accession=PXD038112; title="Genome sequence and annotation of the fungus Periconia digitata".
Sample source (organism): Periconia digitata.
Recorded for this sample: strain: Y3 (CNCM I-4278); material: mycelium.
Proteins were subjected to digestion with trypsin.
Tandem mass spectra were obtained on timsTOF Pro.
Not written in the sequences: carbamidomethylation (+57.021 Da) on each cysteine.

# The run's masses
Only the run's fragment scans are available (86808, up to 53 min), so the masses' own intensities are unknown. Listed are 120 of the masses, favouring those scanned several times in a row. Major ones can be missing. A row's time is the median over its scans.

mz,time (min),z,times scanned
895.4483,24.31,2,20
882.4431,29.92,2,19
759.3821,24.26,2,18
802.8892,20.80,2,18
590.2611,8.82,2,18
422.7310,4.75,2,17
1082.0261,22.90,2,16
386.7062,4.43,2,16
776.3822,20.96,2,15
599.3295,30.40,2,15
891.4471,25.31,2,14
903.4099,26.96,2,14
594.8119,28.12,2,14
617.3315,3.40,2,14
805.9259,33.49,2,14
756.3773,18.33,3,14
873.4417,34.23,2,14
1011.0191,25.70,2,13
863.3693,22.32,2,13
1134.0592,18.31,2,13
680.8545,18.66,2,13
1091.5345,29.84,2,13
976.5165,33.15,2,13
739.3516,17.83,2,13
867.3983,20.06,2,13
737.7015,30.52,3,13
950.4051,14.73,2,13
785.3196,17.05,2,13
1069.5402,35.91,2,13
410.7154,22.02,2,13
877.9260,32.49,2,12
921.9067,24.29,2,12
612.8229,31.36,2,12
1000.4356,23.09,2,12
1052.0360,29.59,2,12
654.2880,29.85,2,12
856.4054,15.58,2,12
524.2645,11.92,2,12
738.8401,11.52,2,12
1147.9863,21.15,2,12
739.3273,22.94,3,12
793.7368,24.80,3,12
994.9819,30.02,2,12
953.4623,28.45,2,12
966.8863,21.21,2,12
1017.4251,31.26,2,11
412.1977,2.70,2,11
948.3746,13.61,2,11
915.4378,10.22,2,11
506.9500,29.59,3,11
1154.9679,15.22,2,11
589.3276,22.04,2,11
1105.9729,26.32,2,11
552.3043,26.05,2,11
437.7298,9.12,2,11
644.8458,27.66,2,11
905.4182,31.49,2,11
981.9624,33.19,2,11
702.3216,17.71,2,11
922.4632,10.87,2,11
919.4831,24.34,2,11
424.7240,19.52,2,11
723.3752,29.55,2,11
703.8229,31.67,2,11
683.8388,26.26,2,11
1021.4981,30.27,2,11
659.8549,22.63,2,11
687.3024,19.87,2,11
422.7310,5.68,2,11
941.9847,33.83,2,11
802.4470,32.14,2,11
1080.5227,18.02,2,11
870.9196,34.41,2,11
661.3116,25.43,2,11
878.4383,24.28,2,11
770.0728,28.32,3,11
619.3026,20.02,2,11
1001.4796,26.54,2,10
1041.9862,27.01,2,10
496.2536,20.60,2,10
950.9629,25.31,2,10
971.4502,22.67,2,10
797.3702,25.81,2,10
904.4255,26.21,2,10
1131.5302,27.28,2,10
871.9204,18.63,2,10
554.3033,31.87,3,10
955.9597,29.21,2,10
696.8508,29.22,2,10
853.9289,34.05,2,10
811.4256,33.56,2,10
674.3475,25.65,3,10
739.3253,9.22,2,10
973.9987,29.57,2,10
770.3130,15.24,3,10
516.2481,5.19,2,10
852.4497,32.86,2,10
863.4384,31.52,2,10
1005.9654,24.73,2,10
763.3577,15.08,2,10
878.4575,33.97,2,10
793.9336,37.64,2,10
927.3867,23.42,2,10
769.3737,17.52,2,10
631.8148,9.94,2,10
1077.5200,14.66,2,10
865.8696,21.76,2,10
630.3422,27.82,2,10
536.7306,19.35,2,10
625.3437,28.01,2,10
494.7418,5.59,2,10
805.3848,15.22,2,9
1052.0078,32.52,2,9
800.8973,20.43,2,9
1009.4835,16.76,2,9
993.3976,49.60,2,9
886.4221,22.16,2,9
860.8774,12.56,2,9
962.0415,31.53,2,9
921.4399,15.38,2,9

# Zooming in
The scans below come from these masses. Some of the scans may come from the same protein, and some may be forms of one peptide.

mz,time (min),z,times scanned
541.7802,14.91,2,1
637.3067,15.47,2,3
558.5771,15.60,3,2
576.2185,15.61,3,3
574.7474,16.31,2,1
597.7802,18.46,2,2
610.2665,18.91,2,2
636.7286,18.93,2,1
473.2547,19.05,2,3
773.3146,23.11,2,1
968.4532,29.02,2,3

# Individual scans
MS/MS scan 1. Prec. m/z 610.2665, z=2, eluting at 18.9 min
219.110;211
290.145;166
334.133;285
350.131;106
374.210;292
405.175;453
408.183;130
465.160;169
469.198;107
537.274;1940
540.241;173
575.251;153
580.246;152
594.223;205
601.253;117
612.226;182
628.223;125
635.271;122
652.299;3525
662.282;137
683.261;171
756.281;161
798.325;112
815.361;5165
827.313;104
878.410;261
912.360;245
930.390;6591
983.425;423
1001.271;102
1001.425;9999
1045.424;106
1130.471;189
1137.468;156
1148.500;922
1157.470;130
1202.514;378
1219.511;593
Peak labels:
y3 +QAR	374.210
y4 +Y	537.274
y5 +D	652.299
y6 +Y	815.361
y6^2+	408.183
y7 +D	930.390
y8 +A	1001.425
y9 +F	1148.500
b2 +AF	219.110
b3 +A	290.145
b4 +D	405.175
b6 +YD	683.261
b9 +YQA	1045.424
y5-17	635.271
y6-17	798.325
y7-18	912.360
y8-18	983.425
y9-18	1130.471
precursor-18^2+	601.253
ADY internal	350.131
ADYD internal	465.160
Putative peptide: AFADYDYQAR
Confidence in the match: 99%
Source protein: Nuclear segregation protein (PDIGIT_LOCUS7696, A0A9W4UHY6)

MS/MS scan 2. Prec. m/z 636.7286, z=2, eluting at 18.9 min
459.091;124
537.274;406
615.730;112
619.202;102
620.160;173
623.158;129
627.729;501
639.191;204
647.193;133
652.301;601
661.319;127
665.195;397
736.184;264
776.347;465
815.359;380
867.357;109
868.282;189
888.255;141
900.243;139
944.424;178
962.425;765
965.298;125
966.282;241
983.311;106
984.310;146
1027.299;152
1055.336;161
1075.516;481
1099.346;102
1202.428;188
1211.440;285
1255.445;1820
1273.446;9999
Peak labels:
y4	537.274
y5 +D	652.301
y6 +Y	815.359
y7 +D[+52.9115]	983.311
b6	736.184
b8 +YQ	1027.299
y7-18	965.298
y7-17	966.282
precursor-18^2+	627.729
Putative peptide: AFADYDYQAR with an iron(III) ion in place of three protons (+52.911 Da); the site is not settled
Confidence in the match: 40%
Other possibilities: something else (confidence 60%)
Source protein: Nuclear segregation protein (PDIGIT_LOCUS7696, A0A9W4UHY6), if the peptide is right

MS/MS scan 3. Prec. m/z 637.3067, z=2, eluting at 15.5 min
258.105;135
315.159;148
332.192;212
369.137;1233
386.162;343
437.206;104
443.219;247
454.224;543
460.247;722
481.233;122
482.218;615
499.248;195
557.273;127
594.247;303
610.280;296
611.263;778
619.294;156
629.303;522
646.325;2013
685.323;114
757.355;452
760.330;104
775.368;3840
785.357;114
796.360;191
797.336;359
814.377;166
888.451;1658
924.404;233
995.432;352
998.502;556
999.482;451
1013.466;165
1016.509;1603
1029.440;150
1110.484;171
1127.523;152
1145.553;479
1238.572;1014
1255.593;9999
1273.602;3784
Peak labels:
y3 +ANK	332.192
y4 +Q	460.247
y5 +W	646.325
y6 +E	775.368
y7 +I	888.451
y8 +Q	1016.509
y9 +E	1145.553
b2 +QE	258.105
b3 +Q	386.162
b4 +I	499.248
b6 +EW	814.377
b8 +QA	1013.466
b9 +N	1127.523
y4-17	443.219
y5-17	629.303
y5-17^2+	315.159
y6-18	757.355
y8-18	998.502
y8-17	999.482
b3-17	369.137
b4-18	481.233
b4-17	482.218
b5-18	610.280
b5-17	611.263
b6-18	796.360
b6-17	797.336
b7-18	924.404
b9-17	1110.484
precursor	1273.602
Putative peptide: QEQIEWQANK
Confidence in the match: 99%
Source protein: Nuclear segregation protein (PDIGIT_LOCUS7696, A0A9W4UHY6)

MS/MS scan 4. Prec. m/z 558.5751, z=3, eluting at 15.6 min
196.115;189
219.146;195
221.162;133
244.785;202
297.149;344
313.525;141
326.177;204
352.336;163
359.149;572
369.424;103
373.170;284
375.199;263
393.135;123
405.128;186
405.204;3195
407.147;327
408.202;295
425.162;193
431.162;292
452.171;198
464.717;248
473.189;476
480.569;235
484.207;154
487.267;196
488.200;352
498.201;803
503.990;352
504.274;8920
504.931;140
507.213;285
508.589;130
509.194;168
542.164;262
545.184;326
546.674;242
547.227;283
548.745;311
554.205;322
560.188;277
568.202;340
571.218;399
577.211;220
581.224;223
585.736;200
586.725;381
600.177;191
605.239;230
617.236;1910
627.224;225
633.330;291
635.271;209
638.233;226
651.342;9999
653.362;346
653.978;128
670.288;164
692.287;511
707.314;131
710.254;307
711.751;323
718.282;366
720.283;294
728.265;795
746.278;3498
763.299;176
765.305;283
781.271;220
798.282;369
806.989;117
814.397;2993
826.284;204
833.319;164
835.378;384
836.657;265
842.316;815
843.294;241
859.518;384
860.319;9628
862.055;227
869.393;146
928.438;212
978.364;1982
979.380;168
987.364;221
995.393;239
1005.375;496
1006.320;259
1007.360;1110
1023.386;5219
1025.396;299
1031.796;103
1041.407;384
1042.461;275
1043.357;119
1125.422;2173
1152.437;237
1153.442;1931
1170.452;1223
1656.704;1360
Peak labels:
y5	405.204
y6 +V	504.274
y7 +F	651.342
y7^2+	326.177
y8 +Y	814.397
y9 +N	928.438
b3 +KDD	359.149
b4 +E	488.200
b5 +E	617.236
b6 +E	746.278
b7 +N	860.319
b8 +Y	1023.386
b9 +F	1170.452
b9^2+	585.736
b10^2+ +V	635.271
y7-18	633.330
b6-18	728.265
b7-18	842.316
b7-17	843.294
b8-18	1005.375
b9-18	1152.437
b9-17	1153.442
b9-17^2+	577.211
a6	718.282
a8	995.393
Putative peptide: KDDEEENYFVGSGGK
Confidence in the match: 99%
Source protein: Nuclear segregation protein (PDIGIT_LOCUS7696, A0A9W4UHY6)

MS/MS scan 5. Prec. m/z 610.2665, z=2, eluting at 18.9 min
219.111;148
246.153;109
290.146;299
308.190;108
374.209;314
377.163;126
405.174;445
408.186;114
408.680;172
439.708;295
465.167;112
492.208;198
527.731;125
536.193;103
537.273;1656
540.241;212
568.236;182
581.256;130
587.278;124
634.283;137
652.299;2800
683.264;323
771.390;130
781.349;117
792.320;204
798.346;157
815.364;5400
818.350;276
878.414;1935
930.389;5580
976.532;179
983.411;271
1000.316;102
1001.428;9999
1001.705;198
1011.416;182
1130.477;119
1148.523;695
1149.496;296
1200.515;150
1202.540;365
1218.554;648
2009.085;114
The same precursor as scan 1 and at about the same time. Recurring here: that scan's b6, y3, y4, y5, y6, y6^2+, y7 and y8.
Peak labels:
y2 +AR	246.153
y3 +Q	374.209
y4 +Y	537.273
y5 +D	652.299
y6 +Y	815.364
y6^2+	408.186
y7 +D	930.389
y8 +A	1001.428
b2 +AF	219.111
b3 +A	290.146
b4 +D	405.174
b5 +Y	568.236
b6 +D	683.264
y5-18	634.283
y6-17	798.346
y8-18	983.411
y8-18^2+	492.208
y9-18	1130.477
a5	540.241
Putative peptide: AFADYDYQAR
Confidence in the match: 99%
Source protein: Nuclear segregation protein (PDIGIT_LOCUS7696, A0A9W4UHY6)

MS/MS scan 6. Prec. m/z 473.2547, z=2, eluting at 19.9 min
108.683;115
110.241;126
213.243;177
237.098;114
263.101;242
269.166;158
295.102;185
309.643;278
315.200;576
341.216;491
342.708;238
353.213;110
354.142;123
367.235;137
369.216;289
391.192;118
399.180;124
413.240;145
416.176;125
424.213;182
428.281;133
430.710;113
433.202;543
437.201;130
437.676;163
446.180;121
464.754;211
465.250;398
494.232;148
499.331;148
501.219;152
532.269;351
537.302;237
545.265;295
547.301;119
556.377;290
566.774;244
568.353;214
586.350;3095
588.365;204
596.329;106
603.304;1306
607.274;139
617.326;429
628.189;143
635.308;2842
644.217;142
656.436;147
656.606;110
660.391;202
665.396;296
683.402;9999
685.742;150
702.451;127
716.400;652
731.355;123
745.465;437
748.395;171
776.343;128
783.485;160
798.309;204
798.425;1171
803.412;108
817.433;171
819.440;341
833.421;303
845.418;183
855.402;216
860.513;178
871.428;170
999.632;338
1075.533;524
Peak labels:
y3 +PAK	315.200
y4 +L	428.281
y5 +A	499.331
y6 +S	586.350
y7 +P	683.402
y8 +D	798.425
b2 +FD	263.101
y6-18	568.353
y7-18	665.396
ALPA internal	353.213
PSALPA internal	537.302
Putative peptide: FDPSALPAK
Confidence in the match: 99%
Source protein: Nuclear segregation protein (PDIGIT_LOCUS7696, A0A9W4UHY6)

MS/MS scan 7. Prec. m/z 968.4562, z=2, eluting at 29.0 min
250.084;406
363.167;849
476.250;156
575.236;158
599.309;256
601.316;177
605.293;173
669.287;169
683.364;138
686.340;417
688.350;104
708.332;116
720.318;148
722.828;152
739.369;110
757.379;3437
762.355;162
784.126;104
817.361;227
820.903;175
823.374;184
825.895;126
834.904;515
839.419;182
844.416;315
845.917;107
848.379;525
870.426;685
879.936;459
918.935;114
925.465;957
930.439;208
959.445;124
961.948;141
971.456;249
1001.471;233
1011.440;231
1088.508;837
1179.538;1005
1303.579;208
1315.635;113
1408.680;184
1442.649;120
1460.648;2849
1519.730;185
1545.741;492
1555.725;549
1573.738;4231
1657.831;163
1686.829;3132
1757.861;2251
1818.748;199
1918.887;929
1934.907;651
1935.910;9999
Peak labels:
y2 +AC	250.084
y3 +L	363.167
y4 +I	476.250
y5 +E	605.293
y6 +D	720.318
y7 +Q	848.379
y8 +Y	1011.440
y10 +PA	1179.538
b5	599.309
b6 +S	686.340
b7 +A	757.379
b9 +PA	925.465
b13	1460.648
b14 +I	1573.738
b15 +L	1686.829
b16 +A	1757.861
b7-18	739.369
b13-18	1442.649
b14-18	1555.725
b15-18^2+	834.904
b16-18^2+	870.426
a14	1545.741
precursor-18^2+	959.445
precursor	1935.910
Putative peptide: RLEEASAPAYQDEILAC
Confidence in the match: 99%
Source protein: Nuclear segregation protein (PDIGIT_LOCUS7696, A0A9W4UHY6)

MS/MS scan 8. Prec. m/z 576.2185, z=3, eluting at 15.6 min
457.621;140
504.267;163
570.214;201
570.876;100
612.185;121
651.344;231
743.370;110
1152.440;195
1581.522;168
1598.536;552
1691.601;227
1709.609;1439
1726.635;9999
Peak labels:
y7	651.344
y14	1598.536
b9^2+	612.185
y14-17	1581.522
precursor-18^3+	570.214
precursor	1726.635
Putative peptide: KDDEEENYFVGSGGK and an iron(III) ion in place of three protons (+52.911 Da), position not fixed by the fragments
Confidence in the match: 40%
Other possibilities: something else (confidence 60%)
Source protein: Nuclear segregation protein (PDIGIT_LOCUS7696, A0A9W4UHY6), if the peptide is right

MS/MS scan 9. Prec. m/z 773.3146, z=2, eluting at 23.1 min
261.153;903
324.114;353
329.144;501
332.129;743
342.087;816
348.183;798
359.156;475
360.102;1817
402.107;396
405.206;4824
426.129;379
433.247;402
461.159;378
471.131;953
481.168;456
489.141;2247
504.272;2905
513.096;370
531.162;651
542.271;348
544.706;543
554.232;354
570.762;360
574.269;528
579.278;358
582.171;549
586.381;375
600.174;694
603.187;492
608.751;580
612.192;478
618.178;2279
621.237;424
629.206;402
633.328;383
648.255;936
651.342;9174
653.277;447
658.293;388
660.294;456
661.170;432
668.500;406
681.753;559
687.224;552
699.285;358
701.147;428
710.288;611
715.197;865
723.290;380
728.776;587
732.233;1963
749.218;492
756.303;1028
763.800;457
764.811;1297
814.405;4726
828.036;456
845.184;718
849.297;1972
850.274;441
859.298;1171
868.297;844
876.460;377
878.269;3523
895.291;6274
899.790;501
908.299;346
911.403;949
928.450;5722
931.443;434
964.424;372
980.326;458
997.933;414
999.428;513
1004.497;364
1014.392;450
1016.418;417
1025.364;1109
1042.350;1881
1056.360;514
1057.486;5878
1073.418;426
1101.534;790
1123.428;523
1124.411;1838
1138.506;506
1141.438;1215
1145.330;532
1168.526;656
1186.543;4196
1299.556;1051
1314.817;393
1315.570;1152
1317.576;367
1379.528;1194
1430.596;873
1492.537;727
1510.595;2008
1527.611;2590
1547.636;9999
Against scan 4, the neutral mass is about 128.09 Da lighter. Recurring here: scan 4's y5, y6, y7, y8 and y9. Shifted by that mass: scan 4's b4 to 360.102 (b3 here), b5 to 489.141 (b4 here), b6 to 618.178 (b5 here), b7 to 732.233 (b6 here), b8 to 895.291 (b7 here).
Peak labels:
y3 +GGK	261.153
y4 +S	348.183
y5 +G	405.206
y6 +V	504.272
y7 +F	651.342
y8 +Y	814.405
y9 +N	928.450
y10 +E	1057.486
y11 +E	1186.543
y12 +E	1315.570
y12^2+	658.293
y13 +D	1430.596
b3 +DDE	360.102
b4 +E	489.141
b5 +E	618.178
b6 +N	732.233
b7 +Y	895.291
b8 +F	1042.350
b9 +V	1141.438
y7-18	633.328
y9-17	911.403
y11-18	1168.526
b3-18	342.087
b4-18	471.131
b5-18	600.174
b6-17	715.197
b7-17	878.269
b9-18	1123.428
b9-17	1124.411
precursor-17^2+	764.811
Putative peptide: DDEEENYFVGSGGK
Confidence in the match: 99%
Source protein: Nuclear segregation protein (PDIGIT_LOCUS7696, A0A9W4UHY6)

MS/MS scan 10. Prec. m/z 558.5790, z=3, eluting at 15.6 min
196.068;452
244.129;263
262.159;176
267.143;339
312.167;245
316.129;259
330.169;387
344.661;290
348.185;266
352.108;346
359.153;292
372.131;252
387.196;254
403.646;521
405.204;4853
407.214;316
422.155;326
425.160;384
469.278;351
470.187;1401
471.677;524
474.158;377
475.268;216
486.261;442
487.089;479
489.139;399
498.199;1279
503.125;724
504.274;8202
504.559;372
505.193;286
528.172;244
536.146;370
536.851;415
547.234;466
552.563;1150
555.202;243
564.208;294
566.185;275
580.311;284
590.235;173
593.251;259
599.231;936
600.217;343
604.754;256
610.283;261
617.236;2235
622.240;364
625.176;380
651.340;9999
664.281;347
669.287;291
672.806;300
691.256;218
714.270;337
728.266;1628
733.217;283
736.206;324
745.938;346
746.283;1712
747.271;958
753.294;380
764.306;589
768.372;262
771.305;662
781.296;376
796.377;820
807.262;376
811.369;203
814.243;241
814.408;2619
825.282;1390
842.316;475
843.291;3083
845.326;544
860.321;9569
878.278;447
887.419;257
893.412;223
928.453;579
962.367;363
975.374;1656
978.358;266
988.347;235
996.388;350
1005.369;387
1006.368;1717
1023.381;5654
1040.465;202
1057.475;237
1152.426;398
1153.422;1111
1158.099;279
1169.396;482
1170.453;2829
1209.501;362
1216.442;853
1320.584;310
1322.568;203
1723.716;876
Same precursor as scan 4 and at about the same time. Shared peaks include that scan's b7, b8, b9, y5, y6, y7, y8 and y9.
Peak labels:
y4	348.185
y5 +G	405.204
y6 +V	504.274
y7 +F	651.340
y8 +Y	814.408
y9 +N	928.453
y10 +E	1057.475
b2 +KD	244.129
b3 +D	359.153
b5 +EE	617.236
b6 +E	746.283
b7 +N	860.321
b8 +Y	1023.381
b9 +F	1170.453
b14^2+	764.306
y4-18	330.169
y5-18	387.196
y6-18	486.261
y8-18	796.377
y10-17	1040.465
b4-18	470.187
b5-18	599.231
b5-17	600.217
b6-18	728.266
b7-18	842.316
b7-17	843.291
b7-17^2+	422.155
b8-18	1005.369
b8-17	1006.368
b9-18	1152.426
b9-17	1153.422
precursor-18^3+	552.563
DDEE internal	489.139
Putative peptide: KDDEEENYFVGSGGK
Confidence in the match: 99%
Source protein: Nuclear segregation protein (PDIGIT_LOCUS7696, A0A9W4UHY6)

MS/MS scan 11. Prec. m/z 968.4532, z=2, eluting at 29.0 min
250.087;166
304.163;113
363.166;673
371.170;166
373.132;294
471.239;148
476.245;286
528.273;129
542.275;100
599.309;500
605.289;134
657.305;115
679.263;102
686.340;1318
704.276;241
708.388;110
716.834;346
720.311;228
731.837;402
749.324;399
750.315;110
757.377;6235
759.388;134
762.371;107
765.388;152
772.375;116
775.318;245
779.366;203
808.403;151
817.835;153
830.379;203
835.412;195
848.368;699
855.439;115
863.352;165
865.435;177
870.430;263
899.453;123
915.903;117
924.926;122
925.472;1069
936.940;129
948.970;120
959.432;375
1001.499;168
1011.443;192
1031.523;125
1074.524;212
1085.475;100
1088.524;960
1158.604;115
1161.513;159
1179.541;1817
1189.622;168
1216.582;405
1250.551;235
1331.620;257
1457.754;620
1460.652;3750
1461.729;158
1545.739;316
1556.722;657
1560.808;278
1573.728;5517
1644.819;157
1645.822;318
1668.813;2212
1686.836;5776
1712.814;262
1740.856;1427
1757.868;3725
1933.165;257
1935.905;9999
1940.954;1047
Same precursor as scan 7 and at about the same time. The peaks in common include that scan's y2, y3, y4, y5, y6, y7, y8 and y10.
Peak labels:
y2 +AC	250.087
y3 +L	363.166
y4 +I	476.245
y5 +E	605.289
y6 +D	720.311
y7 +Q	848.368
y8 +Y	1011.443
y10 +PA	1179.541
y11 +A	1250.551
b4	528.273
b5 +A	599.309
b6 +S	686.340
b7 +A	757.377
b9 +PA	925.472
b10 +Y	1088.524
b11 +Q	1216.582
b12 +D	1331.620
b13 +E	1460.652
b14 +I	1573.728
b15 +L	1686.836
b16 +A	1757.868
y7-18	830.379
y10-18	1161.513
b12-18^2+	657.305
b14-17	1556.722
b15-18	1668.813
b15-17^2+	835.412
b16-17	1740.856
b16-18^2+	870.430
a14	1545.739
precursor-18^2+	959.432
precursor	1935.905
QDE internal	373.132
DEIL internal	471.239
Putative peptide: RLEEASAPAYQDEILAC
Confidence in the match: 99%
Source protein: Nuclear segregation protein (PDIGIT_LOCUS7696, A0A9W4UHY6)

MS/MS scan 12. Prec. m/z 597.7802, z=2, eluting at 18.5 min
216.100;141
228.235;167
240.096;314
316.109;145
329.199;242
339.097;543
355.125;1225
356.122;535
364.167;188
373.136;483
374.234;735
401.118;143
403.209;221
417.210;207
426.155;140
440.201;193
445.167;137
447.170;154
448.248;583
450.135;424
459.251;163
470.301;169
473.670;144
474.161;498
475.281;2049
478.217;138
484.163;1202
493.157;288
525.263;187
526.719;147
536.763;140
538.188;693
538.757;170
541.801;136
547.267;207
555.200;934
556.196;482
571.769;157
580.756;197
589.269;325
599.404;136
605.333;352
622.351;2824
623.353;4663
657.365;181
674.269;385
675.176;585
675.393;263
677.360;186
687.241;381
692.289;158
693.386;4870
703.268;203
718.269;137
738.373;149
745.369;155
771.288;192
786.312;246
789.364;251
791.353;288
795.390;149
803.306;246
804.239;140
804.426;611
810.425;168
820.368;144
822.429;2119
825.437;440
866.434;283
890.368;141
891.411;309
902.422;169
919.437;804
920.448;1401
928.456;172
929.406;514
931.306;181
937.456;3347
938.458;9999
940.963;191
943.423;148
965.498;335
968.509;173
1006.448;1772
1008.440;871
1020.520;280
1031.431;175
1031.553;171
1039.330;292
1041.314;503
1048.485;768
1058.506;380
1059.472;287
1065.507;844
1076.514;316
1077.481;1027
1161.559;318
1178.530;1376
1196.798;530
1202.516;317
Peak labels:
y3 +NLK	374.234
y4 +T	475.281
y5 +F	622.351
y6 +A	693.386
y7 +E	822.429
y8 +D	937.456
y9 +Q	1065.507
b3 +EQD	373.136
y5-17	605.333
y7-18	804.426
y7-17^2+	403.209
y8-18	919.437
y9-17	1048.485
b2-18	240.096
b3-18	355.125
b4-18	484.163
b5-18	555.200
b7-18	803.306
b9-17	1031.431
precursor-17^2+	589.269
DEA internal	316.109
Putative peptide: EQDEAFTNLK
Confidence in the match: 99%
Source protein: Nuclear segregation protein (PDIGIT_LOCUS7696, A0A9W4UHY6)

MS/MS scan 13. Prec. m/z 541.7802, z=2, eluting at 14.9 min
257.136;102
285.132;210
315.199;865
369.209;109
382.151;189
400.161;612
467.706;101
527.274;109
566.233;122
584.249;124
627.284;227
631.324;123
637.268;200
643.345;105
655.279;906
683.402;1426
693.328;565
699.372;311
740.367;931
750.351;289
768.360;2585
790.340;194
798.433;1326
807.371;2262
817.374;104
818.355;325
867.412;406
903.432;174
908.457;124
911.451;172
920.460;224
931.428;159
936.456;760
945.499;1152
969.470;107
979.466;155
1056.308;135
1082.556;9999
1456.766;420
Compared with scan 6, this peptide measures about 137.05 Da heavier. Recurring here: scan 6's y3, y7 and y8. Shifted by that mass: scan 6's b2 to 400.161 (b3 here).
Peak labels:
y3 +PAK	315.199
y7	683.402
y8 +D	798.433
y9 +F	945.499
b2 +HF	285.132
b3 +D	400.161
b5 +PS	584.249
b6 +A	655.279
b7 +L	768.360
b9 +PA	936.456
b3-18	382.151
b5-18	566.233
b6-18	637.268
b7-18	750.351
a2	257.136
a6	627.284
a7	740.367
a9	908.457
precursor	1082.556
PSAL internal	369.209
Putative peptide: HFDPSALPAK
Confidence in the match: 99%
Source protein: Nuclear segregation protein (PDIGIT_LOCUS7696, A0A9W4UHY6)

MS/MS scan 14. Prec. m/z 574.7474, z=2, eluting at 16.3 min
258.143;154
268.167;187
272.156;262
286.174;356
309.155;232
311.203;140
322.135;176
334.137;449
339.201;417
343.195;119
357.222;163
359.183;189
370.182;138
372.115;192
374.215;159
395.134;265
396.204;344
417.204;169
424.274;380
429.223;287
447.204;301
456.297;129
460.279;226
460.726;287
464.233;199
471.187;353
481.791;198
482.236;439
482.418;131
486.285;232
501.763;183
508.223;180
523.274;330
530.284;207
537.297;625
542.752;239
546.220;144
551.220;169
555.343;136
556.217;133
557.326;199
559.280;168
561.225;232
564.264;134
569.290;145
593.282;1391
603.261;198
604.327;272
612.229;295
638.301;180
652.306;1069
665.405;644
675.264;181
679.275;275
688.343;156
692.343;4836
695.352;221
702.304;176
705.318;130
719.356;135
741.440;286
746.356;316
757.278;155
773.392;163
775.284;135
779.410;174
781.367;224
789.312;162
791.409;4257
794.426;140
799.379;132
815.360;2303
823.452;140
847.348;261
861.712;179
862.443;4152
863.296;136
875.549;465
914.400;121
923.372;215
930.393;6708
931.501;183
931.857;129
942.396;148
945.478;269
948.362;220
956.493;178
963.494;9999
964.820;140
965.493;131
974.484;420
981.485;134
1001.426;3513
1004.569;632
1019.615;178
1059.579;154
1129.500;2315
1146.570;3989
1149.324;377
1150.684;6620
Compared with scan 1, this peptide measures about 71.04 Da lighter. Shared peaks include scan 1's y3, y5, y6, y7 and y8. Moved by the same mass: that scan's b4 to 334.137 (b3 here), b6 to 612.229 (b5 here).
Peak labels:
y3 +QAR	374.215
y5 +DY	652.306
y6 +Y	815.360
y7 +D	930.393
y8 +A	1001.426
b3 +FAD	334.137
b5 +YD	612.229
b6 +Y	775.284
b6-18	757.278
Putative peptide: FADYDYQAR
Confidence in the match: 98%
Source protein: Nuclear segregation protein (PDIGIT_LOCUS7696, A0A9W4UHY6)

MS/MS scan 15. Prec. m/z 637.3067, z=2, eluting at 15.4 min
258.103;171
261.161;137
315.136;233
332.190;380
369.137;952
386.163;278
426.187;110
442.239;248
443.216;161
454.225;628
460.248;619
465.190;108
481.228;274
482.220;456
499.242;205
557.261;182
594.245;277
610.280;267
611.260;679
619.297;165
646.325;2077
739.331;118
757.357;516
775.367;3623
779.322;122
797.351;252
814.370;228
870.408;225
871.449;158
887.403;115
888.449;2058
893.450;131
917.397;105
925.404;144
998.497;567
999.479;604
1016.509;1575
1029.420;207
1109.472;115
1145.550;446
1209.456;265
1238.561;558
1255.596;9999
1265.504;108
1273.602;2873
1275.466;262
The same precursor as scan 3 and at about the same time. The peaks in common include that scan's b6, y3, y4, y5, y6, y7, y8 and y9.
Peak labels:
y3 +ANK	332.190
y4 +Q	460.248
y5 +W	646.325
y6 +E	775.367
y7 +I	888.449
y8 +Q	1016.509
y9 +E	1145.550
b2 +QE	258.103
b3 +Q	386.163
b4 +I	499.242
b6 +EW	814.370
y4-18	442.239
y6-18	757.357
y8-18	998.497
y8-17	999.479
b3-17	369.137
b4-17	482.220
b5-18	610.280
b5-17	611.260
b7-17	925.404
precursor	1273.602
Putative peptide: QEQIEWQANK
Confidence in the match: 99%
Source protein: Nuclear segregation protein (PDIGIT_LOCUS7696, A0A9W4UHY6)

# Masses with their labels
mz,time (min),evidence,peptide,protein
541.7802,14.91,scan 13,HFDPSALPAK,Nuclear segregation protein (A0A9W4UHY6)
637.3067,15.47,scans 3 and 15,QEQIEWQANK,Nuclear segregation protein (A0A9W4UHY6)
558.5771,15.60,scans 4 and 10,KDDEEENYFVGSGGK,Nuclear segregation protein (A0A9W4UHY6)
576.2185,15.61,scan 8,"KDDEEENYFVGSGGK and an iron(III) ion in place of three protons (+52.911 Da), position not fixed by the fragments (only a guess)","Nuclear segregation protein (A0A9W4UHY6), if the peptide is right"
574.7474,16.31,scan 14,FADYDYQAR,Nuclear segregation protein (A0A9W4UHY6)
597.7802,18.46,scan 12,EQDEAFTNLK,Nuclear segregation protein (A0A9W4UHY6)
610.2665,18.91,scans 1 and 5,AFADYDYQAR,Nuclear segregation protein (A0A9W4UHY6)
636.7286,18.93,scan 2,"AFADYDYQAR, carrying an iron(III) ion in place of three protons (+52.911 Da) at an undetermined site (only a guess)","Nuclear segregation protein (A0A9W4UHY6), if the peptide is right"
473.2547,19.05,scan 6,FDPSALPAK,Nuclear segregation protein (A0A9W4UHY6)
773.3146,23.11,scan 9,DDEEENYFVGSGGK,Nuclear segregation protein (A0A9W4UHY6)
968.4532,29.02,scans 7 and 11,RLEEASAPAYQDEILAC,Nuclear segregation protein (A0A9W4UHY6)

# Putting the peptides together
- Scans 1, 3, 4, 5, 6, 7, 9, 10, 11, 12, 13, 14 and 15: 9 peptides of Nuclear segregation protein (PDIGIT_LOCUS7696, A0A9W4UHY6). These scans cover residues 219-228, 261-270, 279-288, 296-312, 318-327 and 356-370 of its 503 residues. Scans 2 and 8 may belong here too.